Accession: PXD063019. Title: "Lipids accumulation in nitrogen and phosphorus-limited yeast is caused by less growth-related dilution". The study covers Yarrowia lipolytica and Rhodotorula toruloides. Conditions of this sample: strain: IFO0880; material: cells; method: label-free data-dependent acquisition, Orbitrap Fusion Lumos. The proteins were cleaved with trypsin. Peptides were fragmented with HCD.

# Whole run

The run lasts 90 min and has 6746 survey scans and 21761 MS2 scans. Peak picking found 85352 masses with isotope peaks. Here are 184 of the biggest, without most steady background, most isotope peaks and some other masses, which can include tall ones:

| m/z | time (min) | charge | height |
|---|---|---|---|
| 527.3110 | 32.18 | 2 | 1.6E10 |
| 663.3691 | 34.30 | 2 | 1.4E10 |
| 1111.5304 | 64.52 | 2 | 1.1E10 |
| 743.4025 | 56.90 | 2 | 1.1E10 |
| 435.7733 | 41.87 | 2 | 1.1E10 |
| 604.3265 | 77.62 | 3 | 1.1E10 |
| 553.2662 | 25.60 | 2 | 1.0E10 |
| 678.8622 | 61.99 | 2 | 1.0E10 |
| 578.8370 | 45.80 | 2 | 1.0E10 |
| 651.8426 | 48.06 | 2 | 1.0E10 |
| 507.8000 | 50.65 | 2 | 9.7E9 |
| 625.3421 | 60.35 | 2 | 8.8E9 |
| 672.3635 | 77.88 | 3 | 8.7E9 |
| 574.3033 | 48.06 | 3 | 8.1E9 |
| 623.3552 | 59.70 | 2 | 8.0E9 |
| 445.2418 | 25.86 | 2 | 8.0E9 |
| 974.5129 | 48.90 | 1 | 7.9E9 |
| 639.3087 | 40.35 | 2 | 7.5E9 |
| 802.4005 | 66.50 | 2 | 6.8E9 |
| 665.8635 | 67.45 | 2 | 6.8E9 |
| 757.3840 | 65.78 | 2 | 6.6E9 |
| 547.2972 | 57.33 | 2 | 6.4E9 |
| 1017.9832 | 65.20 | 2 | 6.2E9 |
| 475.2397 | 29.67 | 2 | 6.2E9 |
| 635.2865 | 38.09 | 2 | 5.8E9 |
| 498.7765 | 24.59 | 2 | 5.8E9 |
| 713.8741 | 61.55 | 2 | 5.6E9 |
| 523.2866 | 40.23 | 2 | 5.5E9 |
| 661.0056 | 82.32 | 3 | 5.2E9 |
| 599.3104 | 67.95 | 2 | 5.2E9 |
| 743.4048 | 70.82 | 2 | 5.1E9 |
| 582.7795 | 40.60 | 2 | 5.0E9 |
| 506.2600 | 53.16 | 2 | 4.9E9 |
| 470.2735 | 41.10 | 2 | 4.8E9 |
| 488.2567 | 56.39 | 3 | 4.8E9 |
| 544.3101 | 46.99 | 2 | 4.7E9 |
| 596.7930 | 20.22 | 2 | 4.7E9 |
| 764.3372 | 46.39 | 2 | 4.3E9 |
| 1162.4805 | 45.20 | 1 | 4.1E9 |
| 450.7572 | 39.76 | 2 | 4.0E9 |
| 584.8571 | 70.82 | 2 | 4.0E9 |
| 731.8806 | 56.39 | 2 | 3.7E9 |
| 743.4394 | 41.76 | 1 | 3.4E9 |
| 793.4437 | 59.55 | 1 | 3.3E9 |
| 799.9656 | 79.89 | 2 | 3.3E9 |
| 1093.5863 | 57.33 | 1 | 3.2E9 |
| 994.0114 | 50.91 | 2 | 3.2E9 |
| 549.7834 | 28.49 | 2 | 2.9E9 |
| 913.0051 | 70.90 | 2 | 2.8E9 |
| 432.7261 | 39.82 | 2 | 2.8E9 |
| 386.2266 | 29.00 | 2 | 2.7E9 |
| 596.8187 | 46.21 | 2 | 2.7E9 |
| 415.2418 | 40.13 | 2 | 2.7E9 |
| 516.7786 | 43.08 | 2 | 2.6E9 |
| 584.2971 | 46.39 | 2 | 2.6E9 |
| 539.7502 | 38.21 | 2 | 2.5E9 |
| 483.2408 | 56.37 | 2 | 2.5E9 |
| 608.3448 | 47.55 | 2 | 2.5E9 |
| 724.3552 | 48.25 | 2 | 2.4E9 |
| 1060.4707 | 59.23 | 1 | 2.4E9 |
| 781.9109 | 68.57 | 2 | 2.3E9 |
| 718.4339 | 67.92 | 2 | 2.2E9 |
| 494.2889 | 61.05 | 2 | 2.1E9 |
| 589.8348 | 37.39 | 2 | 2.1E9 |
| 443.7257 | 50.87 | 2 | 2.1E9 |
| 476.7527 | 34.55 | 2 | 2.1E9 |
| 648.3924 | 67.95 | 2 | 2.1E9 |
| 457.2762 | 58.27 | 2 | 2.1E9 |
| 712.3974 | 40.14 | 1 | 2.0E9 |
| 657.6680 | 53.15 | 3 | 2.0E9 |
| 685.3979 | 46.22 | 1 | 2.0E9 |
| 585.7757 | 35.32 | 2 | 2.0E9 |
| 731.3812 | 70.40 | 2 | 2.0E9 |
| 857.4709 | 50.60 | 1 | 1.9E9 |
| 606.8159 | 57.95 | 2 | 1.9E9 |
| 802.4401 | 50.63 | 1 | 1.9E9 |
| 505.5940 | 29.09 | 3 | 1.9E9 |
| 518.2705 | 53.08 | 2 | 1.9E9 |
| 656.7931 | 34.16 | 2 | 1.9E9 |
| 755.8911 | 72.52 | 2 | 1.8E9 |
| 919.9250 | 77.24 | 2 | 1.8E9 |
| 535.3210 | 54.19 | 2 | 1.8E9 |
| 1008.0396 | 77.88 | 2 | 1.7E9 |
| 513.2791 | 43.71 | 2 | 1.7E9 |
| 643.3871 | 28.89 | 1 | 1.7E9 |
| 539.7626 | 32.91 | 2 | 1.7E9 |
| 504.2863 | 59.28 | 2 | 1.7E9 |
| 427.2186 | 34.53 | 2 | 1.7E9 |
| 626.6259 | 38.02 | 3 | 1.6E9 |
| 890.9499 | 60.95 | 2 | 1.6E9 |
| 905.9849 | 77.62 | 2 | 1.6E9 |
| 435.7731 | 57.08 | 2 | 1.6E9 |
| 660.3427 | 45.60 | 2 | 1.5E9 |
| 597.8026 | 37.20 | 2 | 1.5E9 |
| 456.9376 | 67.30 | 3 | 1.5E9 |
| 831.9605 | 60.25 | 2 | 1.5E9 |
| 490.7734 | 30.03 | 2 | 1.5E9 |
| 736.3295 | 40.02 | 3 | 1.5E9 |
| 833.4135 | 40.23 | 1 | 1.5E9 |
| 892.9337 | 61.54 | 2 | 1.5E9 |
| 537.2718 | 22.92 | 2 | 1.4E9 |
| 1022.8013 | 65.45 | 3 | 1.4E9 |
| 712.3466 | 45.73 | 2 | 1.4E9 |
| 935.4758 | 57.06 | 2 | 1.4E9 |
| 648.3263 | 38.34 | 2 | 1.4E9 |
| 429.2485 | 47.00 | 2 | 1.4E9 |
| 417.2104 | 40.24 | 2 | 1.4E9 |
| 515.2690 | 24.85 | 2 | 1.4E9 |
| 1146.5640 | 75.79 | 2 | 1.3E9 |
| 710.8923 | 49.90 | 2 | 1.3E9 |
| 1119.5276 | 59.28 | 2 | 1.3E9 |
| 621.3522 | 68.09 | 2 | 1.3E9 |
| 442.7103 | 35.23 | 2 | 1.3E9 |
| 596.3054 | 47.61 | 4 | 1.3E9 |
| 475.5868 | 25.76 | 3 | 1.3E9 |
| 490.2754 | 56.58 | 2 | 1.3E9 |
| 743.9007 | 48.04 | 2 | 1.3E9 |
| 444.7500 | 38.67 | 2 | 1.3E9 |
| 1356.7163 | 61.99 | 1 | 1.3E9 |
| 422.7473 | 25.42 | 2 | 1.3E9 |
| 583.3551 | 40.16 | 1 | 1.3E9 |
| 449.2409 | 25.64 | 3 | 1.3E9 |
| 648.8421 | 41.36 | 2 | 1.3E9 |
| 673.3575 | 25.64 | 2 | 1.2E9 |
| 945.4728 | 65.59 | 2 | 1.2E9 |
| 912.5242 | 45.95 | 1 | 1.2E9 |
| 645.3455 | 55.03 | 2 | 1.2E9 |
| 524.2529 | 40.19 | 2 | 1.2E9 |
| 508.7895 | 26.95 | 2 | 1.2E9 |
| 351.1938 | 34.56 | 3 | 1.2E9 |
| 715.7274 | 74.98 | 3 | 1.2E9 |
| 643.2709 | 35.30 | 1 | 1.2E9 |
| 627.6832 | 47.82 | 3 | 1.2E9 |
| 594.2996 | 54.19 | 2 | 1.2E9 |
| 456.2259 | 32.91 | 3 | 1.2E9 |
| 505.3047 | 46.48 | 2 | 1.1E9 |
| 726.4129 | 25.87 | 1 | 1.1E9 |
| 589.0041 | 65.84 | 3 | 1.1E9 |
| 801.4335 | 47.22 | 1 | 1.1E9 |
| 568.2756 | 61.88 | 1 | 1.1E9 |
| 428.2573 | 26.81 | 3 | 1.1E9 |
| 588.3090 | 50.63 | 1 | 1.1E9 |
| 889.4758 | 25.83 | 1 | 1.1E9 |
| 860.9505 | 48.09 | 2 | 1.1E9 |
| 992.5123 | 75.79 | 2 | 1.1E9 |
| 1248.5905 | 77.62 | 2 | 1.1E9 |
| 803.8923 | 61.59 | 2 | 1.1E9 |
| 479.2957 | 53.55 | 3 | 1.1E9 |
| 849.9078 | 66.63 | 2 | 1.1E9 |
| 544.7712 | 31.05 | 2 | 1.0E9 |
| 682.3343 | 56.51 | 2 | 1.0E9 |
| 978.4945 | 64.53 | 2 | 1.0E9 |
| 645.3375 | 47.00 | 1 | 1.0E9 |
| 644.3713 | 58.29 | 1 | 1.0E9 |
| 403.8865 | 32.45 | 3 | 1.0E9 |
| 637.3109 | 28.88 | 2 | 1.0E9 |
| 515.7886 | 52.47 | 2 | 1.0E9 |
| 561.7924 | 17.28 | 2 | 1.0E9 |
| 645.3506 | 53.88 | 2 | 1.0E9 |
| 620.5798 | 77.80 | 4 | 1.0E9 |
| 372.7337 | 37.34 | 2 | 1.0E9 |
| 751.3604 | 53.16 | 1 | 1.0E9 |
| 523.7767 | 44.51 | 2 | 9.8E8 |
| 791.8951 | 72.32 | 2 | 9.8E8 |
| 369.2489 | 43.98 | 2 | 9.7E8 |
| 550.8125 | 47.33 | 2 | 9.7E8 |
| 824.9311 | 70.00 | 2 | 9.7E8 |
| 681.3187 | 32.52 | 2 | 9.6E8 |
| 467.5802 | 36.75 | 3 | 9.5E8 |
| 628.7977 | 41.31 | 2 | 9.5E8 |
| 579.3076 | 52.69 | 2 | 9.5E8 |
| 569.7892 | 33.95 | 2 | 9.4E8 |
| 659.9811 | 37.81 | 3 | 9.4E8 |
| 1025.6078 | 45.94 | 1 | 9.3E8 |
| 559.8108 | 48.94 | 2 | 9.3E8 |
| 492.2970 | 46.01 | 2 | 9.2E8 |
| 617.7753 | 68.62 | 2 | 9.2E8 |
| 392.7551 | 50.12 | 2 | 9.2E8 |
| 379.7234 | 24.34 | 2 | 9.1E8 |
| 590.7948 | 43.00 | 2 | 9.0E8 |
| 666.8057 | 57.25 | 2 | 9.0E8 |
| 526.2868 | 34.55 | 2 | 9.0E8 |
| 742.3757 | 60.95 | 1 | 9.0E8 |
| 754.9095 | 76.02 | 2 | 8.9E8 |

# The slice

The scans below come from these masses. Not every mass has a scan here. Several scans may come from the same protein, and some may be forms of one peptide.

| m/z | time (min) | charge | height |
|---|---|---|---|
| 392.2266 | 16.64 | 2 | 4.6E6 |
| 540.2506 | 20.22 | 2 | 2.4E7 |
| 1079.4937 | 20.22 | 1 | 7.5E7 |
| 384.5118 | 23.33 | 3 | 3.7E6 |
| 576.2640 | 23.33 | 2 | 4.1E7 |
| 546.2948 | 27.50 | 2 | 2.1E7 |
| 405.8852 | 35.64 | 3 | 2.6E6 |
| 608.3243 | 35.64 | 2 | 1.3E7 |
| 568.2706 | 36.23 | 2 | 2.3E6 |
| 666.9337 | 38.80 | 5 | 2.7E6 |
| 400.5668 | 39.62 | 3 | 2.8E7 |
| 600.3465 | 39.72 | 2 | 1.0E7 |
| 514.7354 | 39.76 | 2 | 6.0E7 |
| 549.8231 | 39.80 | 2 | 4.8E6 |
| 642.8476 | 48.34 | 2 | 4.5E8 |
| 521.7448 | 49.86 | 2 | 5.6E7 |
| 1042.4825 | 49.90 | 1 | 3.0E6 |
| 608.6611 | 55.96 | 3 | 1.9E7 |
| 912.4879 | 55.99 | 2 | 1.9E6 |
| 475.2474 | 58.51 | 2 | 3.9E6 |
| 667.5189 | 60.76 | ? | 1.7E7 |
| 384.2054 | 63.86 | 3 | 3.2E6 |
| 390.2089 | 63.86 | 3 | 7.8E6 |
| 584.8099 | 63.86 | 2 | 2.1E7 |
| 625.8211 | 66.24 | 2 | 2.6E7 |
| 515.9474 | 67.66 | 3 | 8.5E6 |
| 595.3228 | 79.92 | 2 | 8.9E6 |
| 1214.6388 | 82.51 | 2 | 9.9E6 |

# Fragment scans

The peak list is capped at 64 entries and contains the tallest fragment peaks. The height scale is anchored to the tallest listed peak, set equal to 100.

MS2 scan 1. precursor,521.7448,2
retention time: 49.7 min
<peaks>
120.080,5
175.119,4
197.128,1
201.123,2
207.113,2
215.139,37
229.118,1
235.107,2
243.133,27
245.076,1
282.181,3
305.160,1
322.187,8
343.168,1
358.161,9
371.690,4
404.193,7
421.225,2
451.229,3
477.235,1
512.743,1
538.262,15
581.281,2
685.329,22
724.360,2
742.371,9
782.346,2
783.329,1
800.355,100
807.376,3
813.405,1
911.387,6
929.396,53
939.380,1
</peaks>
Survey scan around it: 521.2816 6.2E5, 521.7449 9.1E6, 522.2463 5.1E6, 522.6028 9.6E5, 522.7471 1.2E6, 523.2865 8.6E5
Interpreted peaks:
ion	m/z
y1 +R	175.119
y2 +F	322.187
y3 +E	451.229
y4 +S	538.262
y5 +F	685.329
y5++	343.168
y6 +D	800.355
y7 +E	929.396
b2 +IE	243.133
b3 +D	358.161
y2-NH3	305.160
y6-H2O	782.346
y6-NH3	783.329
y7-H2O	911.387
a2	215.139
precursor-H2O++	512.743
FS-CO internal	207.113
FS internal	235.107
ED internal	245.076
Imm-F	120.080
Peptide call: IEDFSEFR (confident, 99%)
From: Actin cytoskeleton organization protein (FGENESH: predicted gene_7.191, A0A0K3CHD2)

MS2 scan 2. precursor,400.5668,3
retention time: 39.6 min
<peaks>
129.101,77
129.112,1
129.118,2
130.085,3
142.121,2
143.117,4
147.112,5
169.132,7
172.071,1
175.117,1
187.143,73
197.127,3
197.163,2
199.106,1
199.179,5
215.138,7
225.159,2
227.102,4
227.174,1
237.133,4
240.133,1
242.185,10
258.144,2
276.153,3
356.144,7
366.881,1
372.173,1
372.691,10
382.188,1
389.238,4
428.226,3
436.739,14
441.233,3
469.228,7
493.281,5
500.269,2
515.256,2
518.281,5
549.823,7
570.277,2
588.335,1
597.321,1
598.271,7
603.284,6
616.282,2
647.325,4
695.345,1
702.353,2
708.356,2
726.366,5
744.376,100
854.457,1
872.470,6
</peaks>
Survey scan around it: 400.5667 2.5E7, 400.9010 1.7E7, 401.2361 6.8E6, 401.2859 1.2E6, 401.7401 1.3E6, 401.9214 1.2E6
Interpreted peaks:
ion	m/z
y1 +K	147.112
y2 +E	276.153
y3 +L	389.238
y4 +E	518.281
y5 +E	647.325
y6 +P	744.376
y6++	372.691
y7 +K	872.470
y7++	436.739
y8++ +L	493.281
y9++ +L	549.823
y9+++	366.881
b2 +TL	215.138
y1-H2O	129.101
y1-NH3	130.085
y2-H2O	258.144
y4-H2O	500.269
y6-H2O	726.366
y7-H2O	854.457
y7-NH3++	428.226
b2-H2O	197.127
a2	187.143
PE-CO internal	199.106
LL-CO internal	199.179
PE internal	227.102
LL internal	227.174
LK internal	242.185
PEE internal	356.144
EEL internal	372.173
PEEL internal	469.228
PEELE internal	598.271
Peptide call: TLLKPEELEK (confident, 99%)
From: BY PROTMAP: gi|647397094|emb|CDR39862.1| RHTO0S04e11056g1_1 [Rhodosporidium toruloides] (FGENESH: predicted gene_8.448, A0A0K3CJA5)

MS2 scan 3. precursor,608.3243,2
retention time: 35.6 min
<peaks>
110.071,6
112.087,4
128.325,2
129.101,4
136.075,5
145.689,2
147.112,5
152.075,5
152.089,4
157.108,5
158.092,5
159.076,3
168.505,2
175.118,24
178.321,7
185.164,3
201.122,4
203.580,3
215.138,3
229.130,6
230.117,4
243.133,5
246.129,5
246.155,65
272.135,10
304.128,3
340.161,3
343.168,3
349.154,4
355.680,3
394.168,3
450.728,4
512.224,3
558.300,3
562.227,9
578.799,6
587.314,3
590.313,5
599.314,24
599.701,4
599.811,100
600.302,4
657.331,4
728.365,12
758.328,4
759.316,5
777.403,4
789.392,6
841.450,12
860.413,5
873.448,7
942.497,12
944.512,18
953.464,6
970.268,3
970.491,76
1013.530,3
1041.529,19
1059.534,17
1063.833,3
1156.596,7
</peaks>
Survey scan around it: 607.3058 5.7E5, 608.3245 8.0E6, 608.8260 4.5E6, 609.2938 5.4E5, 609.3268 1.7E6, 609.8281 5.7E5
Interpreted peaks:
ion	m/z
y1 +R	175.118
y2 +A	246.155
y10	944.512
y11 +D	1059.534
b2 +RD	272.135
b3 +A	343.168
b7	657.331
b8 +A	728.365
b9 +L	841.450
b10 +E	970.491
b11 +A	1041.529
y1-H2O	157.108
y1-NH3	158.092
y2-NH3	229.130
b8-H2O++	355.680
b10-NH3	953.464
a10	942.497
a11	1013.530
precursor-H2O++	599.314
precursor-NH3++	599.811
SA internal	159.076
LS internal	201.122
LE-CO internal	215.138
LE internal	243.133
Imm-R-NH3	112.087
Peptide call: RDAGGLSALEAR (confident, 99%)
From: Alpha-aminoadipate reductase (Rt10032_c12g4814, A0A511KK85)

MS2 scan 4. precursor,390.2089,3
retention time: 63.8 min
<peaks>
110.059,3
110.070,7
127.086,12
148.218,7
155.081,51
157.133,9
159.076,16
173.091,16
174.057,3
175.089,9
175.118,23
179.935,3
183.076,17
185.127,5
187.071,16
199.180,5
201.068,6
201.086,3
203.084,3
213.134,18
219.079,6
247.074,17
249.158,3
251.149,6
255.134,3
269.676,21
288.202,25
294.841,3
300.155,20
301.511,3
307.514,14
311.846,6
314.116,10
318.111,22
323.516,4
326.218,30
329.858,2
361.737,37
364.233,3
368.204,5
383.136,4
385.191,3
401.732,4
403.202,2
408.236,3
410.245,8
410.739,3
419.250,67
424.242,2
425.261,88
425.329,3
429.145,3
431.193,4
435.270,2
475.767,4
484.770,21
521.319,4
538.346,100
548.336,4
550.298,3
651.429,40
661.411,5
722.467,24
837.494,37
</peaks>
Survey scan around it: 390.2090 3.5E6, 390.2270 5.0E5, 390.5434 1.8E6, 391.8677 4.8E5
Interpreted peaks:
ion	m/z
y1 +R	175.118
y2 +L	288.202
y3 +H	425.261
y3++	213.134
y4 +L	538.346
y4++	269.676
y5 +L	651.429
y5++	326.218
y6 +A	722.467
y6++	361.737
y7 +D	837.494
y7++	419.250
y8++ +M	484.770
y8+++	323.516
b2 +EA	201.086
y3-NH3	408.236
y4-NH3	521.319
y7-H2O++	410.245
y7-NH3++	410.739
y8-H2O++	475.767
b2-H2O	183.076
b3-H2O	314.116
b4-H2O	429.145
a2	173.091
AL-CO internal	157.133
DA-CO internal	159.076
AM-CO internal	175.089
AL internal	185.127
DA internal	187.071
AM internal	203.084
MD-CO internal	219.079
MD internal	247.074
LH internal	251.149
DAL internal	300.155
AMD internal	318.111
LLH internal	364.233
MDAL internal	431.193
ALLH internal	435.270
Imm-H	110.070
Peptide call: EAMDALLHLR (confident, 99%)
From: BY PROTMAP: gi|472582581|gb|EMS20259.1| pentatricopeptide repeat protein [Rhodosporidium toruloides NP11] (FGENESH: predicted gene_5.372, A0A0K3CIC4)

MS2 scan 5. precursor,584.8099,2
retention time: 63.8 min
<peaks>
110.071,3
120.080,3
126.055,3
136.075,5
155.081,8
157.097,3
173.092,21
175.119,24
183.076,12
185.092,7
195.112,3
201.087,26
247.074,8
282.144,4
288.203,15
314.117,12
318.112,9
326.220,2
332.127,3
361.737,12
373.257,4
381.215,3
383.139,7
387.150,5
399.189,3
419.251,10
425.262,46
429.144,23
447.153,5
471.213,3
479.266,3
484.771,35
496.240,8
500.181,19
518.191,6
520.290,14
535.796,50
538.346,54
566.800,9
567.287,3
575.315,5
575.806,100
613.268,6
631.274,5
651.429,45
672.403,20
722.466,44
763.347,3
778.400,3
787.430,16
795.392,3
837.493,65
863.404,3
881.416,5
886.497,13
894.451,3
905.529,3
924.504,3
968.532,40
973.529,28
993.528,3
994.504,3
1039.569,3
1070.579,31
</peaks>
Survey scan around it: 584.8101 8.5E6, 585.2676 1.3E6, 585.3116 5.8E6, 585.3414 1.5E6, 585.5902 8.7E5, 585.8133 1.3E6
Same neutral mass as scan 4, at another charge and at about the same time. Recurring here: that scan's y4, y5, y5++, y6, y6++, y7, y7++ and y8++.
Interpreted peaks:
ion	m/z
y1 +R	175.119
y2 +L	288.203
y3 +H	425.262
y4 +L	538.346
y5 +L	651.429
y5++	326.220
y6 +A	722.466
y6++	361.737
y7 +D	837.493
y7++	419.251
y8 +M	968.532
y8++	484.771
y9 +A	1039.569
y9++	520.290
b2 +EA	201.087
b3 +M	332.127
b4 +D	447.153
b5 +A	518.191
b6 +L	631.274
b8 +LH	881.416
b9 +L	994.504
b2-H2O	183.076
b3-H2O	314.117
b4-H2O	429.144
b5-H2O	500.181
b6-H2O	613.268
b8-H2O	863.404
a2	173.092
precursor-H2O++	575.806
MD internal	247.074
AMD internal	318.112
Imm-H	110.071
Peptide call: EAMDALLHLR (confident, 99%)
From: BY PROTMAP: gi|472582581|gb|EMS20259.1| pentatricopeptide repeat protein [Rhodosporidium toruloides NP11] (FGENESH: predicted gene_5.372, A0A0K3CIC4)

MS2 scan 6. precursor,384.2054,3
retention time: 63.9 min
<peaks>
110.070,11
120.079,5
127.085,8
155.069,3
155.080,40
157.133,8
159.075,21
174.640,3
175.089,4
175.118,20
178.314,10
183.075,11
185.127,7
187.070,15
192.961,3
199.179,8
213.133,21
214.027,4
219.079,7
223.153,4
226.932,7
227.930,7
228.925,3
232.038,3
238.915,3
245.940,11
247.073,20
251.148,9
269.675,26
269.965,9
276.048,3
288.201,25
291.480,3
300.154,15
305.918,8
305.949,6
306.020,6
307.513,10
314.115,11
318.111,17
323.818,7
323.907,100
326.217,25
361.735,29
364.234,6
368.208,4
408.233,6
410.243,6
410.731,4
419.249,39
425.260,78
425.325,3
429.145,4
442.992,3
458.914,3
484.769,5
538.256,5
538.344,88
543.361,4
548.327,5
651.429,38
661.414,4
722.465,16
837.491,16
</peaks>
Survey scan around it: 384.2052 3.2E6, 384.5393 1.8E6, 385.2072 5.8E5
Relative to scan 4, the neutral mass is about 18.01 Da lighter. Recurring here: that scan's y4++, y5, y5++, y6, y6++, y7, y7++ and y8++. Shifted by that mass: that scan's b2 to 183.075.
Interpreted peaks:
ion	m/z
y1 +R	175.118
y2 +L	288.201
y3 +H	425.260
y3++	213.133
y4 +L	538.344
y4++	269.675
y5 +L	651.429
y5++	326.217
y6 +A	722.465
y6++	361.735
y7 +D	837.491
y7++	419.249
y8++ +M	484.769
b2 +(pyro)-EA	183.075
b3 +M	314.115
b4 +D	429.145
y3-NH3	408.233
y7-H2O++	410.243
y7-NH3++	410.731
a2	155.080
AL-CO internal	157.133
DA-CO internal	159.075
AL internal	185.127
DA internal	187.070
MD-CO internal	219.079
LH-CO internal	223.153
MD internal	247.073
LH internal	251.148
DAL internal	300.154
AMD internal	318.111
LLH internal	364.234
Imm-H	110.070
Peptide call: (pyro)-EAMDALLHLR (leaning, 75%)
From: BY PROTMAP: gi|472582581|gb|EMS20259.1| pentatricopeptide repeat protein [Rhodosporidium toruloides NP11] (FGENESH: predicted gene_5.372, A0A0K3CIC4), if the peptide is right

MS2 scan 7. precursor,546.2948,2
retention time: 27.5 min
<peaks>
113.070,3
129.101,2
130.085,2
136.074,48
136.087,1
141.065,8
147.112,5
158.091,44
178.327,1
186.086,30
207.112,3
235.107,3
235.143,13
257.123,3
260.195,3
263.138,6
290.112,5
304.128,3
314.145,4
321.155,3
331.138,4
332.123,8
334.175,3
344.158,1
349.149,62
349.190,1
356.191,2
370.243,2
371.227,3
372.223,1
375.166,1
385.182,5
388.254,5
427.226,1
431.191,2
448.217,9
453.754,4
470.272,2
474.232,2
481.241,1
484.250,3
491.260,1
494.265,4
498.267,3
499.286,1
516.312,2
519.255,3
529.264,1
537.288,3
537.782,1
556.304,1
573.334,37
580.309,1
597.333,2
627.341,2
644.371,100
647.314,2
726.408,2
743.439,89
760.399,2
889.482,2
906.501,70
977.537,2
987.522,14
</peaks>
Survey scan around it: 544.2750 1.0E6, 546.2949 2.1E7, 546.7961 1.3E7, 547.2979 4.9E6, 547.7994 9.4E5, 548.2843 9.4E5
Interpreted peaks:
ion	m/z
y1 +K	147.112
y2 +I	260.195
y3 +Q	388.254
y4 +Q	516.312
y5 +G	573.334
y6 +A	644.371
y7 +V	743.439
y7++	372.223
y8 +Y	906.501
y8++	453.754
y9 +A	977.537
b2 +NA	186.086
b3 +Y	349.149
b4 +V	448.217
b5 +A	519.255
y1-H2O	129.101
y1-NH3	130.085
y3-H2O	370.243
y3-NH3	371.227
y4-NH3	499.286
y5-NH3	556.304
y6-NH3	627.341
y7-NH3	726.408
y8-NH3	889.482
b3-H2O	331.138
b3-NH3	332.123
b4-NH3	431.191
a2	158.091
a3	321.155
a5	491.260
precursor-H2O++	537.288
precursor-NH3++	537.782
AY-CO internal	207.112
AY internal	235.107
YV-CO internal	235.143
QQ internal	257.123
YV internal	263.138
GQQ internal	314.145
AYV internal	334.175
VAGQ internal	356.191
AGQQ internal	385.182
GQQI internal	427.226
Imm-Y	136.074
Peptide call: NAYVAGQQIK (confident, 99%)
From: Alpha-aminoadipate reductase (Rt10032_c12g4814, A0A511KK85)

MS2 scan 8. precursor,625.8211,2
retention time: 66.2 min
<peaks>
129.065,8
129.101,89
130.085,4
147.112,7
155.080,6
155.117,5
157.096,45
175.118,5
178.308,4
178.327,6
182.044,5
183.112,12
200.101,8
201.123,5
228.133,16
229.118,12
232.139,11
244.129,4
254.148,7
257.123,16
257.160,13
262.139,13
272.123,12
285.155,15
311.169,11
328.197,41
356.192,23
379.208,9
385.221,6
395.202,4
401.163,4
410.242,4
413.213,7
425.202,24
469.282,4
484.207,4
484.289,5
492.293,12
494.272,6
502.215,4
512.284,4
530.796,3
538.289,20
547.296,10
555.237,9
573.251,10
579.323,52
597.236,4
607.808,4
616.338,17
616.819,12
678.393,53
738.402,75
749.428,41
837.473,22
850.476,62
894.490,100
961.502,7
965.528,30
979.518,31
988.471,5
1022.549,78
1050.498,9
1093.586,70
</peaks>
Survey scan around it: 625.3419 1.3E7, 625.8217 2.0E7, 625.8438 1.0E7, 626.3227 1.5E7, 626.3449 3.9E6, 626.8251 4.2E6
Interpreted peaks:
ion	m/z
y1 +R	175.118
y2 +G	232.139
y3 +F	379.208
y4 +L	492.293
y5 +S	579.323
y6 +V	678.393
y7 +A	749.428
y8 +T	850.476
y9 +E	979.518
b3 +GDV	272.123
b4 +E	401.163
b5 +T	502.215
b6 +A	573.251
y9-H2O	961.502
y10-H2O++	530.796
b5-H2O	484.207
b6-H2O	555.237
a3	244.129
precursor-H2O++	616.819
Peptide call: GDVETAVSLFGR (confident, 98%)
From: BY PROTMAP: gi|472582581|gb|EMS20259.1| pentatricopeptide repeat protein [Rhodosporidium toruloides NP11] (FGENESH: predicted gene_5.372, A0A0K3CIC4)
Apparently also in the isolation window: GVAGAGVLSLYDK, 2+, precursor 625.34. Ions: y1 147.112, b2 157.096, b3 228.133, y2 262.139, b4 285.155, b5 356.192, b6 413.213, y3 425.202, b7 512.284, y4 538.289, y6 738.402, y7 837.473, y8 894.490, y9 965.528, y10 1022.549, y11 1093.586

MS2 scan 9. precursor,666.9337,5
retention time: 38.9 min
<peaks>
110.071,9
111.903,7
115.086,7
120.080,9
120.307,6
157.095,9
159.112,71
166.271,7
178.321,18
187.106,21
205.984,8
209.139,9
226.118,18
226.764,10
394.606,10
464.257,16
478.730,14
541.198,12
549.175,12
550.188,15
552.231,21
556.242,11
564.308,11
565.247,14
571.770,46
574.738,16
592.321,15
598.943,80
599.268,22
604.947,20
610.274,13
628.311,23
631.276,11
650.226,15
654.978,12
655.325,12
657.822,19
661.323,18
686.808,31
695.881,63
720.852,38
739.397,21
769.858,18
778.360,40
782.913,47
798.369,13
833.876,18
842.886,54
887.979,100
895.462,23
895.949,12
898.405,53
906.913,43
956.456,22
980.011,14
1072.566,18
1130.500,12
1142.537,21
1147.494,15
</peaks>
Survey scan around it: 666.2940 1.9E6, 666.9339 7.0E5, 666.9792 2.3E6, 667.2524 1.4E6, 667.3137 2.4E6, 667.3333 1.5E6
Interpreted peaks:
ion	m/z
y13++	695.881
y13+++	464.257
y14++ +S	739.397
y15++ +S	782.913
y17++ +PL	887.979
y17+++	592.321
y19++ +PS	980.011
b11	1147.494
b13++ +PQ	686.808
b11-H2O++	565.247
b15-H2O++	769.858
Imm-H	110.071
Peptide call: TPSSAYHNTTSPQPSPLSSPALTASHRPSTPR (tentative, 60%)
From: BY PROTMAP: gi|472586923|gb|EMS24422.1| Ankyrin repeat protein [Rhodosporidium toruloides NP11] gi|647394898|emb|CDR36133.1| RHTO0S01e14994g1_1 [Rhodosporidium toruloides] (FGENESH: predicted gene_1.691, A0A0K3C8M6), if the peptide is right

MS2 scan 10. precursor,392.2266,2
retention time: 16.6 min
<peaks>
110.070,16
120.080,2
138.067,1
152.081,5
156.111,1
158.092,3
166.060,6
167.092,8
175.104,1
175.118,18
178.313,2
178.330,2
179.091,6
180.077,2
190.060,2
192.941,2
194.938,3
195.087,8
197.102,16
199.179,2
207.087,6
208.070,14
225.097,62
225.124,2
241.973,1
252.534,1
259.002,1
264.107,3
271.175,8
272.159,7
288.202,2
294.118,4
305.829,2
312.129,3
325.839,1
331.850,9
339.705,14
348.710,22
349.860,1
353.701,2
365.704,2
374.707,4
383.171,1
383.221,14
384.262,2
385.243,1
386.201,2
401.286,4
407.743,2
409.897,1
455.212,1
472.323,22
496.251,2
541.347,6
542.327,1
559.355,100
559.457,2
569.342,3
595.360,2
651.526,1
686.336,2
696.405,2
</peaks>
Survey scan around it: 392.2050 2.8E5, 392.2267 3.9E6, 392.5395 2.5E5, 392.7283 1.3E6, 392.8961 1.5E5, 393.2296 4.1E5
Interpreted peaks:
ion	m/z
y1 +R	175.118
y2 +I	288.202
y3 +L	401.286
y4 +A	472.323
y5 +S	559.355
y6 +H	696.405
y6++	348.710
b2 +SH	225.097
b3 +S	312.129
b4 +A	383.171
b5 +L	496.251
y1-NH3	158.092
y2-NH3	271.175
y3-NH3	384.262
y5-H2O	541.347
y5-NH3	542.327
y6-H2O++	339.705
b2-H2O	207.087
b3-H2O	294.118
a2	197.102
precursor-H2O++	383.221
SAL internal	272.159
SALI internal	385.243
Imm-H	110.070
Peptide call: SHSALIR (confident, 99%)
From: BY PROTMAP: gi|472582581|gb|EMS20259.1| pentatricopeptide repeat protein [Rhodosporidium toruloides NP11] (FGENESH: predicted gene_5.372, A0A0K3CIC4)

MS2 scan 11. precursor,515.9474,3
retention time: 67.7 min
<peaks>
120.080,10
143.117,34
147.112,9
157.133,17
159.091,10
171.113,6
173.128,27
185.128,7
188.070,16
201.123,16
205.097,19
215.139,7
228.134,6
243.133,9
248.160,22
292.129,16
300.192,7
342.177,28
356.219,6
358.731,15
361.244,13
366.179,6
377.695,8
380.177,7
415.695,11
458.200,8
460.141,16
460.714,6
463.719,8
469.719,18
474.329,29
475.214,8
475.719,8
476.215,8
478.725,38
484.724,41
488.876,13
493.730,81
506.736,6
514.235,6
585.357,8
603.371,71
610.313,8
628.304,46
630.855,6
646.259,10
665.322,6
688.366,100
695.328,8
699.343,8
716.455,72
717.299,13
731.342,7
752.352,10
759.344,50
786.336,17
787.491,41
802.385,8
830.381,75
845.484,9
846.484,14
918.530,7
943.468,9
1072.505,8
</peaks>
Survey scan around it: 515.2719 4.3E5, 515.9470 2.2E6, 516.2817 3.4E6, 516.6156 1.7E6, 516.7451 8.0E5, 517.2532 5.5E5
Interpreted peaks:
ion	m/z
y1 +K	147.112
y2 +T	248.160
y3 +L	361.244
y4 +L	474.329
y5 +E	603.371
y6 +L	716.455
y6++	358.731
y7 +A	787.491
y8 +M	918.530
y11++ +RGE	630.855
y12++ +D	688.366
b2 +GI	171.113
b6	628.304
b7 +M	759.344
b7++	380.177
b8 +A	830.381
b8++	415.695
b9 +L	943.468
b10 +E	1072.505
y5-H2O	585.357
b9-NH3++	463.719
a2	143.117
a8	802.385
AL-CO internal	157.133
AL internal	185.128
LT internal	215.139
LE internal	243.133
LEL internal	356.219
DRGE internal	458.200
Peptide call: GIDRGEMALELLTK (confident, 99%)
From: Actin cytoskeleton organization protein (FGENESH: predicted gene_7.191, A0A0K3CHD2)

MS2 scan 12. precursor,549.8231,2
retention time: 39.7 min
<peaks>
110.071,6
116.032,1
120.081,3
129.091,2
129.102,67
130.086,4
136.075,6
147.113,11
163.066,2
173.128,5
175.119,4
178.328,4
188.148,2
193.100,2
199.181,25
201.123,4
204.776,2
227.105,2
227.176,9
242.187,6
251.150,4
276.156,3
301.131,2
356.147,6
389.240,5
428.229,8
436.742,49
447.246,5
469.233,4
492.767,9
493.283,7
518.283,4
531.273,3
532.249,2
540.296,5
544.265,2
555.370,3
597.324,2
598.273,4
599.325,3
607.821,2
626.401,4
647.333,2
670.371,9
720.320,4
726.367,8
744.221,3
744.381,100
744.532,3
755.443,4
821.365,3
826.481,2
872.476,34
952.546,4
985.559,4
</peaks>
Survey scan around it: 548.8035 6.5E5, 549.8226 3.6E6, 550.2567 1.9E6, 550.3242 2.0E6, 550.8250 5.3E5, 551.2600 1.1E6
Against scan 2, this peptide measures about 101.05 Da lighter. Shared peaks include scan 2's y2, y3, y4, y5, y6, y7, y7++ and y8++.
Interpreted peaks:
ion	m/z
y1 +K	147.113
y2 +E	276.156
y3 +L	389.240
y4 +E	518.283
y5 +E	647.333
y6 +P	744.381
y7 +K	872.476
y7++	436.742
y8 +L	985.559
y8++	493.283
b2 +LL	227.176
b8	952.546
y1-H2O	129.102
y1-NH3	130.086
y6-H2O	726.367
y7-NH3++	428.229
a2	199.181
PE internal	227.105
LK internal	242.187
PEE internal	356.147
PEEL internal	469.233
PEELE internal	598.273
Peptide call: LLKPEELEK (confident, 99%)
From: BY PROTMAP: gi|647397094|emb|CDR39862.1| RHTO0S04e11056g1_1 [Rhodosporidium toruloides] (FGENESH: predicted gene_8.448, A0A0K3CJA5)

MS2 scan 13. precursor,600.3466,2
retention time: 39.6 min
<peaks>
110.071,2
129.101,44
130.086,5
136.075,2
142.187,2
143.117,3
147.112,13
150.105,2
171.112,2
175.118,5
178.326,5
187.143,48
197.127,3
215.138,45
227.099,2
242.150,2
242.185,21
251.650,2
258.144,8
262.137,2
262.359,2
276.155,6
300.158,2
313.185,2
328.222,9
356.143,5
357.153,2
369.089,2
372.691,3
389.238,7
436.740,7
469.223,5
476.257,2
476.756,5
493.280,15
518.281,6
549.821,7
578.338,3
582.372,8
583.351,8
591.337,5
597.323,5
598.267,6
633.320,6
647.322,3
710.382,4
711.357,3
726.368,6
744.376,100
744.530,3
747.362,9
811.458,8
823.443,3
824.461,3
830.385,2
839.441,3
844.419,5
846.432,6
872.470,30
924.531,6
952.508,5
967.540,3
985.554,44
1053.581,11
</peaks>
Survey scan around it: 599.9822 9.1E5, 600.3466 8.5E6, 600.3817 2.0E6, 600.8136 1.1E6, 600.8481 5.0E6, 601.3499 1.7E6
The same neutral mass as scan 2, in a different charge state and at about the same time. The peaks in common include scan 2's y4, y5, y6, y6++, y7, y7++, y8++ and y9++.
Interpreted peaks:
ion	m/z
y1 +K	147.112
y2 +E	276.155
y3 +L	389.238
y4 +E	518.281
y5 +E	647.322
y6 +P	744.376
y6++	372.691
y7 +K	872.470
y7++	436.740
y8 +L	985.554
y8++	493.280
y9++ +L	549.821
b2 +TL	215.138
b3 +L	328.222
b7	811.458
b8 +L	924.531
b9 +E	1053.581
y1-H2O	129.101
y1-NH3	130.086
y2-H2O	258.144
y6-H2O	726.368
y8-H2O	967.540
b2-H2O	197.127
a2	187.143
precursor-H2O++	591.337
LK internal	242.185
PEE internal	356.143
PEELE internal	598.267
Peptide call: TLLKPEELEK (confident, 99%)
From: BY PROTMAP: gi|647397094|emb|CDR39862.1| RHTO0S04e11056g1_1 [Rhodosporidium toruloides] (FGENESH: predicted gene_8.448, A0A0K3CJA5)

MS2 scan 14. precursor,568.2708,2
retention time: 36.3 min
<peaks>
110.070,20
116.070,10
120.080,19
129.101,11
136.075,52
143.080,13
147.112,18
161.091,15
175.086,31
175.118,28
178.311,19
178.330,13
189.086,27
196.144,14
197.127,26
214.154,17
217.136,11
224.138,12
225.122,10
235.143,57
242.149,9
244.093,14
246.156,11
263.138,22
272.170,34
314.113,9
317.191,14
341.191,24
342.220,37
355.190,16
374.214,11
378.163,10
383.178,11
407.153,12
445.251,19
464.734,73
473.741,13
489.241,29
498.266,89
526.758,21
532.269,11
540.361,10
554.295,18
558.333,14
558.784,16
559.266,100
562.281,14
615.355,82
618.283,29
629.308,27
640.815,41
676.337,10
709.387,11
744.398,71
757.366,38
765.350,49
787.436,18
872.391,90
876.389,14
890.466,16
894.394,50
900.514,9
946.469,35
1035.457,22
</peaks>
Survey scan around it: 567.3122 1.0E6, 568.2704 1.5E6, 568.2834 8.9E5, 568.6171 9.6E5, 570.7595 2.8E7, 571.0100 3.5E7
Interpreted peaks:
ion	m/z
y1 +R	175.118
y2 +A	246.156
y3 +Q	374.214
y4 +D	489.241
y5 +E	618.283
y6 +F	765.350
y6++	383.178
y7 +E	894.394
b2 +QL	242.149
y7-H2O	876.389
b2-H2O	224.138
b2-NH3	225.122
a2	214.154
precursor-H2O++	559.266
Imm-F	120.080
Peptide call: QLEFEDQAR (confident, 99%)
From: Uncharacterized protein (AAT19DRAFT_11520, A0A2S9ZX16)

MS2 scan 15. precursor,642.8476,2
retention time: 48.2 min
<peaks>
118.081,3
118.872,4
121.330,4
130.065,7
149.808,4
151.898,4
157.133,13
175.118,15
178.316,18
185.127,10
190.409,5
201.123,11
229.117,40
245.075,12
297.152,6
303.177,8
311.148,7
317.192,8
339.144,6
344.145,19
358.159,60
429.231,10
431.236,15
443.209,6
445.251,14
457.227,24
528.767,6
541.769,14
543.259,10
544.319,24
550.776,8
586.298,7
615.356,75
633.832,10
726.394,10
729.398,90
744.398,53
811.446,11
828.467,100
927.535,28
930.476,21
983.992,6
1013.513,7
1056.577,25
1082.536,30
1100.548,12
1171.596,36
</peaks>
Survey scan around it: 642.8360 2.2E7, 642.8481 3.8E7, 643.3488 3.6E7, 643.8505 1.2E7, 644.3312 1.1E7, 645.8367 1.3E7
Interpreted peaks:
ion	m/z
y1 +R	175.118
y2 +Q	303.177
y3 +Q	431.236
y4 +L	544.319
y5 +A	615.356
y6 +N	729.398
y7 +V	828.467
y8 +V	927.535
y9 +E	1056.577
y10 +D	1171.596
b2 +ID	229.117
b3 +E	358.159
b4 +V	457.227
y7-NH3	811.446
a2	201.123
a4	429.231
AL-CO internal	157.133
AL internal	185.127
DE internal	245.075
DEV internal	344.145
DEVV internal	443.209
Peptide call: IDEVVNALQQR (confident, 99%)
From: BY PROTMAP: gi|472582581|gb|EMS20259.1| pentatricopeptide repeat protein [Rhodosporidium toruloides NP11] (FGENESH: predicted gene_5.372, A0A0K3CIC4)

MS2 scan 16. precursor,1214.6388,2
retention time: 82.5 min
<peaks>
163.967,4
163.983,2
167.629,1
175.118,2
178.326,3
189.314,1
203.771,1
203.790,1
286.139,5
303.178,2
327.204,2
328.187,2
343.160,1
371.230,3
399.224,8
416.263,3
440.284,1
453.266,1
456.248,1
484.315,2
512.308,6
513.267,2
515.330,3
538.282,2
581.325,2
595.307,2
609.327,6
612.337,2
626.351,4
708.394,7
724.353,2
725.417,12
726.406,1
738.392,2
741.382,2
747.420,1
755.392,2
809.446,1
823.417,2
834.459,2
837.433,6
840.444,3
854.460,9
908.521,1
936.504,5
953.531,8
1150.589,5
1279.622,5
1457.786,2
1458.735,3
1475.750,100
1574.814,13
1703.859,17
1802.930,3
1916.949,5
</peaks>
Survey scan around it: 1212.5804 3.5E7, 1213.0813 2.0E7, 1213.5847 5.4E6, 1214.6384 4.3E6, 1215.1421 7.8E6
Interpreted peaks:
ion	m/z
y1 +R	175.118
y2 +Q	303.178
y3 +I	416.263
y4 +V	515.330
y6 +TM	747.420
y7 +S	834.459
y10 +TTN	1150.589
y11 +E	1279.622
y13 +PV	1475.750
y14 +V	1574.814
y15 +E	1703.859
y16 +V	1802.930
y17 +N	1916.949
b3 +ADV	286.139
b4 +L	399.224
b5 +L	512.308
b6 +N	626.351
b7 +V	725.417
b8 +E	854.460
b9 +V	953.531
y13-NH3	1458.735
b6-NH3	609.327
b7-NH3	708.394
b8-NH3	837.433
b9-NH3	936.504
a4	371.230
a5	484.315
LNV internal	327.204
DVL internal	328.187
NVE internal	343.160
VLLN internal	440.284
LNVE internal	456.248
Peptide call: ADVLLNVEVPVETTNSTMVIQR (confident, 99%)
From: Dynein (AAT19DRAFT_8487, A0A2T0AHD3)

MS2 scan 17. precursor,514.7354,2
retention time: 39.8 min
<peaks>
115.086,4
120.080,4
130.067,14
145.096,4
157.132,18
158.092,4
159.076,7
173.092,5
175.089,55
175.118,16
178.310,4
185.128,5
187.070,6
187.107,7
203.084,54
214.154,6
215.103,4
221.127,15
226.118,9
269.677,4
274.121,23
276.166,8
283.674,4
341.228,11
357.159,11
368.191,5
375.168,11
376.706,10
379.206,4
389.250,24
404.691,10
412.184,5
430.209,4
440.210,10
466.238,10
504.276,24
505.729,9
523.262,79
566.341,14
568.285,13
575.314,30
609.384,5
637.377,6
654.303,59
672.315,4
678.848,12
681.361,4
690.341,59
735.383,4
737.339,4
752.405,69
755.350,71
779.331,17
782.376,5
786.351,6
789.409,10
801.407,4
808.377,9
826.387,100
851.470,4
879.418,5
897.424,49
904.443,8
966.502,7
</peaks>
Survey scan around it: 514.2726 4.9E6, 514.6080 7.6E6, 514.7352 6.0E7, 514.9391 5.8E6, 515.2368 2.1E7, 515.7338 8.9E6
Interpreted peaks:
ion	m/z
y1 +R	175.118
y3 +FG	379.206
y4 +S	466.238
y5 +G	523.262
y6 +M	654.303
y7 +T	755.350
y8 +A	826.387
y9 +A	897.424
b2 +MA	203.084
b3 +A	274.121
b4 +T	375.168
y1-NH3	158.092
y7-H2O	737.339
y8-H2O	808.377
y8-H2O++	404.691
y9-H2O	879.418
y9-H2O++	440.210
b4-H2O	357.159
b8-H2O	779.331
a2	175.089
precursor-H2O++	505.729
AT-CO internal	145.096
AT internal	173.092
Imm-F	120.080
Peptide call: MAATMGSFGR (confident, 99%)
From: BY PROTMAP: gi|472582581|gb|EMS20259.1| pentatricopeptide repeat protein [Rhodosporidium toruloides NP11] (FGENESH: predicted gene_5.372, A0A0K3CIC4)
Apparently also in the isolation window: ALRPQADVDADLTR, 3+, precursor 514.27. Ions: b2 185.128, y2 276.166, b3 341.228, y3 389.250, y4 504.276, b5 566.341, y5 575.314, b6 637.377, y6 690.341, b7 752.405, y7 789.409, b8 851.470, b9 966.502

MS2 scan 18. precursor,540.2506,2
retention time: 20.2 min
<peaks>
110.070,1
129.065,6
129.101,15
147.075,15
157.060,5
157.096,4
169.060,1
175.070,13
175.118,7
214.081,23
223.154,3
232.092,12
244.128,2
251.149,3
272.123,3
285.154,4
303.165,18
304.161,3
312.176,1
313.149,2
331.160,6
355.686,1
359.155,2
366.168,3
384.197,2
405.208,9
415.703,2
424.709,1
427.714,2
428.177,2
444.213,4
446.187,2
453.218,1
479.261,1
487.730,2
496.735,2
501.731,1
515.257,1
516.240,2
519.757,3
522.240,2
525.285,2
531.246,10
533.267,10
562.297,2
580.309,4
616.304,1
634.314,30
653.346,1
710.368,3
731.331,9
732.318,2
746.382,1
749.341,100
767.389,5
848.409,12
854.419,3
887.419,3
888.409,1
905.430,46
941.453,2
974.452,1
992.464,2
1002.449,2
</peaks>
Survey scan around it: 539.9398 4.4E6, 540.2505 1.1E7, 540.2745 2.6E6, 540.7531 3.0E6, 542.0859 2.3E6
Interpreted peaks:
ion	m/z
y1 +R	175.118
y3 +ET	405.208
y5 +GA	533.267
y8 +SDL	848.409
y8++	424.709
y9 +G	905.430
y9++	453.218
y10 +S	992.464
y10++	496.735
b2 +SS	175.070
b3 +G	232.092
y5-H2O	515.257
y5-NH3	516.240
y8-H2O++	415.703
y9-H2O	887.419
y9-NH3	888.409
y9-H2O++	444.213
y10-H2O	974.452
y10-H2O++	487.730
b2-H2O	157.060
b3-H2O	214.081
a2	147.075
precursor-H2O++	531.246
GA internal	129.065
GAET internal	359.155
Peptide call: SSGSDLGAETR (fairly confident, 90%)
From: RHTO0S04e04170g1_1 (RHTO0S_04e04170g, A0A061AP63)
Apparently also in the isolation window: HIVETPSSGGGANVHR, 3+, precursor 539.94. Ions: b2 251.149, y2 312.176, b4 479.261, y4 525.285, b5 580.309, y6 653.346, y7 710.368, y8 767.389, y9 854.419, y10 941.453

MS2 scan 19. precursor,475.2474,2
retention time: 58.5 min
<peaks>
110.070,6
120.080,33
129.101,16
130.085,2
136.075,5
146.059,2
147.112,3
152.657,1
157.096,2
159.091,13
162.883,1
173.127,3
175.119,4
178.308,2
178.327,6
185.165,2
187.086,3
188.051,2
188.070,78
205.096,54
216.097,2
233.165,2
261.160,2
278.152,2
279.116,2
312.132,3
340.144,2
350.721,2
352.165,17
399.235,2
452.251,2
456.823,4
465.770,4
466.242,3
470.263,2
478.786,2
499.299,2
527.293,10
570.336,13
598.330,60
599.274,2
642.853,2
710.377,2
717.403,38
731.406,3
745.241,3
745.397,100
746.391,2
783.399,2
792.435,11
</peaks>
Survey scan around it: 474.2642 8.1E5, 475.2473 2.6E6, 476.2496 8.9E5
Interpreted peaks:
ion	m/z
y1 +W	205.096
y2 +F	352.165
b3 +RIE	399.235
b5 +GA	527.293
b6 +A	598.330
b7 +F	745.397
y1-H2O	187.086
a5	499.299
a6	570.336
a7	717.403
precursor-H2O++	466.242
Imm-F	120.080
Imm-W	159.091
Peptide call: RIEGAAFW (fairly confident, 95%)
From: BY PROTMAP: gi|647397094|emb|CDR39862.1| RHTO0S04e11056g1_1 [Rhodosporidium toruloides] (FGENESH: predicted gene_8.448, A0A0K3CJA5)

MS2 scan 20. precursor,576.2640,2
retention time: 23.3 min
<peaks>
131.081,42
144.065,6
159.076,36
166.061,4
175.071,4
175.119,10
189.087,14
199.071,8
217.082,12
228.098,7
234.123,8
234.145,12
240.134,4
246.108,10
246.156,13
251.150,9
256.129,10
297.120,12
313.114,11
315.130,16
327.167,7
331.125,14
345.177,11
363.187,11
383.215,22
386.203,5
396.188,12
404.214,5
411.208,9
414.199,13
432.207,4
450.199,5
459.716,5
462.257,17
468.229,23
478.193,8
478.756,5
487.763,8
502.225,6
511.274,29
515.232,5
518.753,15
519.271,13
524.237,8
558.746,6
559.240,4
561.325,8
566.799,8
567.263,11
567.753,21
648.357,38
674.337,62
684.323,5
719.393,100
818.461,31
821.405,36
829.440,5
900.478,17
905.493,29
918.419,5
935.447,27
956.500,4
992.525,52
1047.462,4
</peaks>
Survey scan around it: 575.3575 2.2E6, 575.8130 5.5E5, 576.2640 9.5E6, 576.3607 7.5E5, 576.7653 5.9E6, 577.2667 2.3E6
Interpreted peaks:
ion	m/z
y1 +R	175.119
y2 +A	246.156
y3 +H	383.215
y4 +Q	511.274
y5 +Y	674.337
y6 +F	821.405
y6++	411.208
y7 +N	935.447
y7++	468.229
y8++ +T	518.753
b2 +DT	217.082
b3 +N	331.125
b4 +F	478.193
y7-NH3	918.419
y7-NH3++	459.716
b2-H2O	199.071
b3-H2O	313.114
a2	189.087
a4	450.199
precursor-H2O++	567.263
precursor-NH3++	567.753
Peptide call: DTNFYQHAR (confident, 99%)
From: BY PROTMAP: gi|472582581|gb|EMS20259.1| pentatricopeptide repeat protein [Rhodosporidium toruloides NP11] (FGENESH: predicted gene_5.372, A0A0K3CIC4)

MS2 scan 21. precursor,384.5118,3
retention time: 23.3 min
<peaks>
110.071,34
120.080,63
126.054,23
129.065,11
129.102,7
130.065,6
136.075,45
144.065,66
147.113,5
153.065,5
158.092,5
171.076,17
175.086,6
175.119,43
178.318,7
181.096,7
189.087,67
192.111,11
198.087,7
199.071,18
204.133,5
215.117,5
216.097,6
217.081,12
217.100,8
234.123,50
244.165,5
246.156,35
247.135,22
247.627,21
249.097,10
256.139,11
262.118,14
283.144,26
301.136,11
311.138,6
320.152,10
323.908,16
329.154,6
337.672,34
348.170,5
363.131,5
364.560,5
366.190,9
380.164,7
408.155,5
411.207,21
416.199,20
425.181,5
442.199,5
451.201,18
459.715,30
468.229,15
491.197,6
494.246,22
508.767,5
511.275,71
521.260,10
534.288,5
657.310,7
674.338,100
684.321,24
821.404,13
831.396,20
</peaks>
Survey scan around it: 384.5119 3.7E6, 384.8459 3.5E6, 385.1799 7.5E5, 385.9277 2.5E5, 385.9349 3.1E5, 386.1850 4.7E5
The same neutral mass as scan 20, in a different charge state and at about the same time. The peaks in common include that scan's b2, y1, y2, y4, y5, y6, y6++ and y7++.
Interpreted peaks:
ion	m/z
y1 +R	175.119
y2 +A	246.156
y3++ +H	192.111
y4 +Q	511.275
y4++	256.139
y5 +Y	674.338
y5++	337.672
y6 +F	821.404
y6++	411.207
y7++ +N	468.229
b2 +DT	217.081
y1-NH3	158.092
y3-NH3	366.190
y4-NH3	494.246
y4-NH3++	247.627
y5-NH3	657.310
y5-NH3++	329.154
y7-NH3++	459.715
b2-H2O	199.071
a2	189.087
TN-H2O internal	198.087
TN internal	216.097
NF-CO internal	234.123
NF internal	262.118
FY-CO internal	283.144
FY internal	311.138
NFY internal	425.181
Imm-H	110.071
Imm-F	120.080
Imm-Y	136.075
Peptide call: DTNFYQHAR (confident, 99%)
From: BY PROTMAP: gi|472582581|gb|EMS20259.1| pentatricopeptide repeat protein [Rhodosporidium toruloides NP11] (FGENESH: predicted gene_5.372, A0A0K3CIC4)

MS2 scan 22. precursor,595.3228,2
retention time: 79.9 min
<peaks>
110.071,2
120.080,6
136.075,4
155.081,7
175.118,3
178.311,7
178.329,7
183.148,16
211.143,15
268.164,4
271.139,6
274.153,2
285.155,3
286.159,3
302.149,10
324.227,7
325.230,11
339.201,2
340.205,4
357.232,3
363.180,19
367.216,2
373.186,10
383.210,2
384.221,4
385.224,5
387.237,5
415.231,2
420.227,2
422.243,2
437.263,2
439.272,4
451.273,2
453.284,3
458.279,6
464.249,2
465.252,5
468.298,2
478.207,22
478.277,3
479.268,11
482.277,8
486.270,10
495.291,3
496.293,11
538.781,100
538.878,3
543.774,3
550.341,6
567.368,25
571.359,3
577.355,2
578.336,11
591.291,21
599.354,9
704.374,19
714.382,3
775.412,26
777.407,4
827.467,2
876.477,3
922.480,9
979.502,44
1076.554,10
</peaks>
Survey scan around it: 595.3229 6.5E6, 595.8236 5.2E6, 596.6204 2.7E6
Interpreted peaks:
ion	m/z
y1 +R	175.118
y3 +GM	363.180
y4 +D	478.207
y5 +L	591.291
y6 +L	704.374
y7 +A	775.412
y8 +F	922.480
y9 +G	979.502
y10 +P	1076.554
y10++	538.781
b2 +LP	211.143
b3 +G	268.164
b4 +F	415.231
b5 +A	486.270
b6 +L	599.354
b8 +LD	827.467
a2	183.148
a4	387.237
a5	458.279
a6	571.359
PG internal	155.081
PGF internal	302.149
PGFA internal	373.186
Imm-F	120.080
Peptide call: LPGFALLDGMR (confident, 99%)
From: BY PROTMAP: gi|472582581|gb|EMS20259.1| pentatricopeptide repeat protein [Rhodosporidium toruloides NP11] (FGENESH: predicted gene_5.372, A0A0K3CIC4)

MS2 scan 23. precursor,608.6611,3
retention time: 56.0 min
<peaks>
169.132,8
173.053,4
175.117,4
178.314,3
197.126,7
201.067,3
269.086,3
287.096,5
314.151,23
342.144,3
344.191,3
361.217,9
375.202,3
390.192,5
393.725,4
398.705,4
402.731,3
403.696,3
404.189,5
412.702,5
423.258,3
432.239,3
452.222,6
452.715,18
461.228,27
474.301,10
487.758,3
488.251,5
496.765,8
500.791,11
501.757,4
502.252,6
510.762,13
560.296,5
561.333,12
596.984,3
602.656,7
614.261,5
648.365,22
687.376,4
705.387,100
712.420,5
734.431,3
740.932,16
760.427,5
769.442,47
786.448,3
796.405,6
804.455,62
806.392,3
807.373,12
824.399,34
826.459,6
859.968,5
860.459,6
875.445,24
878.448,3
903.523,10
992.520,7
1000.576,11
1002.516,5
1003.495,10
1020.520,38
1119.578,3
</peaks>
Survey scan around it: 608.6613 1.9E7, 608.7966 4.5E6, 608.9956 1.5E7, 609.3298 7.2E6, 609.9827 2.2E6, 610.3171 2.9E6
Interpreted peaks:
ion	m/z
y1 +R	175.117
y3 +SV	361.217
y4 +L	474.301
y5 +S	561.333
y6 +S	648.365
y7 +G	705.387
y8 +V	804.455
y8++	402.731
y9 +V	903.523
y10 +P	1000.576
y10++	500.791
y14++	712.420
y15++ +G	740.932
y16++ +G	769.442
y17++ +N	826.459
b2 +DG	173.053
b3 +N	287.096
b7	614.261
b9 +PL	824.399
b9++	412.702
b10++ +P	461.228
b11 +V	1020.520
b11++	510.762
b12 +V	1119.578
b12++	560.296
y3-NH3	344.191
y7-H2O	687.376
y8-H2O	786.448
y8-H2O++	393.725
y16-H2O++	760.427
b3-H2O	269.086
b9-H2O	806.392
b9-NH3	807.373
b9-H2O++	403.696
b9-NH3++	404.189
b10-H2O++	452.222
b10-NH3++	452.715
b11-H2O	1002.516
b11-NH3	1003.495
b11-H2O++	501.757
b11-NH3++	502.252
a9	796.405
a11	992.520
precursor-H2O+++	602.656
PV-CO internal	169.132
PV internal	197.126
Peptide call: DGNGGGRPLPVVGSSLSVR (confident, 99%)
From: Peroxidase (FGENESH: predicted gene_14.50, A0A0K3CLV3)

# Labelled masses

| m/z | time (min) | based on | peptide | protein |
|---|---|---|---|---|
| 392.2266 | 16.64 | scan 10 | SHSALIR | BY PROTMAP: gi|472582581|gb|EMS20259.1| pentatricopeptide repeat protein [Rhodosporidium toruloides NP11] (A0A0K3CIC4) |
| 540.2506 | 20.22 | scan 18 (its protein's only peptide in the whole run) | SSGSDLGAETR | RHTO0S04e04170g1_1 (A0A061AP63) (rests on one peptide) |
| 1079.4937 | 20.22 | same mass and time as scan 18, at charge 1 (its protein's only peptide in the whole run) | SSGSDLGAETR | RHTO0S04e04170g1_1 (A0A061AP63) (rests on one peptide) |
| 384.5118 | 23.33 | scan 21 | DTNFYQHAR | BY PROTMAP: gi|472582581|gb|EMS20259.1| pentatricopeptide repeat protein [Rhodosporidium toruloides NP11] (A0A0K3CIC4) |
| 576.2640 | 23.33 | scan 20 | DTNFYQHAR | BY PROTMAP: gi|472582581|gb|EMS20259.1| pentatricopeptide repeat protein [Rhodosporidium toruloides NP11] (A0A0K3CIC4) |
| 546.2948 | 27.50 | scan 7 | NAYVAGQQIK | Alpha-aminoadipate reductase (A0A511KK85) |
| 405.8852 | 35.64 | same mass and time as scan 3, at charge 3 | RDAGGLSALEAR | Alpha-aminoadipate reductase (A0A511KK85) |
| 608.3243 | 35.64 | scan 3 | RDAGGLSALEAR | Alpha-aminoadipate reductase (A0A511KK85) |
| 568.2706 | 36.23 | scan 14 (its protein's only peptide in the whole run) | QLEFEDQAR | Uncharacterized protein (A0A2S9ZX16) (rests on one peptide) |
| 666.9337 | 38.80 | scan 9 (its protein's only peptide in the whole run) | TPSSAYHNTTSPQPSPLSSPALTASHRPSTPR (uncertain) | BY PROTMAP: gi|472586923|gb|EMS24422.1| Ankyrin repeat protein [Rhodosporidium toruloides NP11] gi|647394898|emb|CDR36133.1| RHTO0S01e14994g1_1 [Rhodosporidium toruloides] (A0A0K3C8M6), if the peptide is right (rests on one peptide) |
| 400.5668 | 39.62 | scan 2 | TLLKPEELEK | BY PROTMAP: gi|647397094|emb|CDR39862.1| RHTO0S04e11056g1_1 [Rhodosporidium toruloides] (A0A0K3CJA5) |
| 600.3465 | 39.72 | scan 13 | TLLKPEELEK | BY PROTMAP: gi|647397094|emb|CDR39862.1| RHTO0S04e11056g1_1 [Rhodosporidium toruloides] (A0A0K3CJA5) |
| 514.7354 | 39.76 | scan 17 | MAATMGSFGR | BY PROTMAP: gi|472582581|gb|EMS20259.1| pentatricopeptide repeat protein [Rhodosporidium toruloides NP11] (A0A0K3CIC4) |
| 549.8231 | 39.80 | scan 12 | LLKPEELEK | BY PROTMAP: gi|647397094|emb|CDR39862.1| RHTO0S04e11056g1_1 [Rhodosporidium toruloides] (A0A0K3CJA5) |
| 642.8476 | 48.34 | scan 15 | IDEVVNALQQR | BY PROTMAP: gi|472582581|gb|EMS20259.1| pentatricopeptide repeat protein [Rhodosporidium toruloides NP11] (A0A0K3CIC4) |
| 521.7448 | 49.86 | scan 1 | IEDFSEFR | Actin cytoskeleton organization protein (A0A0K3CHD2) |
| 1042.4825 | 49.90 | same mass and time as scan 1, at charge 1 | IEDFSEFR | Actin cytoskeleton organization protein (A0A0K3CHD2) |
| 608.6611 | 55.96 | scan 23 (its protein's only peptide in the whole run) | DGNGGGRPLPVVGSSLSVR | Peroxidase (A0A0K3CLV3) (rests on one peptide) |
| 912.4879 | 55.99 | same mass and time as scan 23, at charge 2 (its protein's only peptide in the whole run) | DGNGGGRPLPVVGSSLSVR | Peroxidase (A0A0K3CLV3) (rests on one peptide) |
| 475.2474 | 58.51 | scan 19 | RIEGAAFW | BY PROTMAP: gi|647397094|emb|CDR39862.1| RHTO0S04e11056g1_1 [Rhodosporidium toruloides] (A0A0K3CJA5) |
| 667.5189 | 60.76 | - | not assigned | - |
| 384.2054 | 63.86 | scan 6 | (pyro)-EAMDALLHLR (uncertain) | BY PROTMAP: gi|472582581|gb|EMS20259.1| pentatricopeptide repeat protein [Rhodosporidium toruloides NP11] (A0A0K3CIC4), if the peptide is right |
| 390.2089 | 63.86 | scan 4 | EAMDALLHLR | BY PROTMAP: gi|472582581|gb|EMS20259.1| pentatricopeptide repeat protein [Rhodosporidium toruloides NP11] (A0A0K3CIC4) |
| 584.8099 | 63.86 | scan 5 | EAMDALLHLR | BY PROTMAP: gi|472582581|gb|EMS20259.1| pentatricopeptide repeat protein [Rhodosporidium toruloides NP11] (A0A0K3CIC4) |
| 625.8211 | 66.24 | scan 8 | GDVETAVSLFGR | BY PROTMAP: gi|472582581|gb|EMS20259.1| pentatricopeptide repeat protein [Rhodosporidium toruloides NP11] (A0A0K3CIC4) |
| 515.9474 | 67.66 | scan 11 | GIDRGEMALELLTK | Actin cytoskeleton organization protein (A0A0K3CHD2) |
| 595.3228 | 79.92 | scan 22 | LPGFALLDGMR | BY PROTMAP: gi|472582581|gb|EMS20259.1| pentatricopeptide repeat protein [Rhodosporidium toruloides NP11] (A0A0K3CIC4) |
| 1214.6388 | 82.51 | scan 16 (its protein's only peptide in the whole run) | ADVLLNVEVPVETTNSTMVIQR | Dynein (A0A2T0AHD3) (rests on one peptide) |

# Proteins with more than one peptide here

- Scans 1 and 11: 2 peptides of Actin cytoskeleton organization protein (FGENESH: predicted gene_7.191, A0A0K3CHD2). These scans cover residues 113-126 and 659-666 of its 951 residues.
- Scans 2, 12, 13 and 19: 3 peptides of BY PROTMAP: gi|647397094|emb|CDR39862.1| RHTO0S04e11056g1_1 [Rhodosporidium toruloides] (FGENESH: predicted gene_8.448, A0A0K3CJA5). These scans cover residues 74-81 and 291-300 of its 368 residues.
- Scans 3 and 7: 2 peptides of Alpha-aminoadipate reductase (Rt10032_c12g4814, A0A511KK85). These scans cover residues 1530-1539 and 2309-2320 of its 2842 residues.
- Scans 4, 5, 8, 10, 15, 17, 20, 21 and 22: 7 peptides of BY PROTMAP: gi|472582581|gb|EMS20259.1| pentatricopeptide repeat protein [Rhodosporidium toruloides NP11] (FGENESH: predicted gene_5.372, A0A0K3CIC4). These scans cover residues 452-461, 549-557, 586-597, 610-616, 756-766, 855-864 and 1065-1075 of its 1658 residues. Scan 6 may belong here too.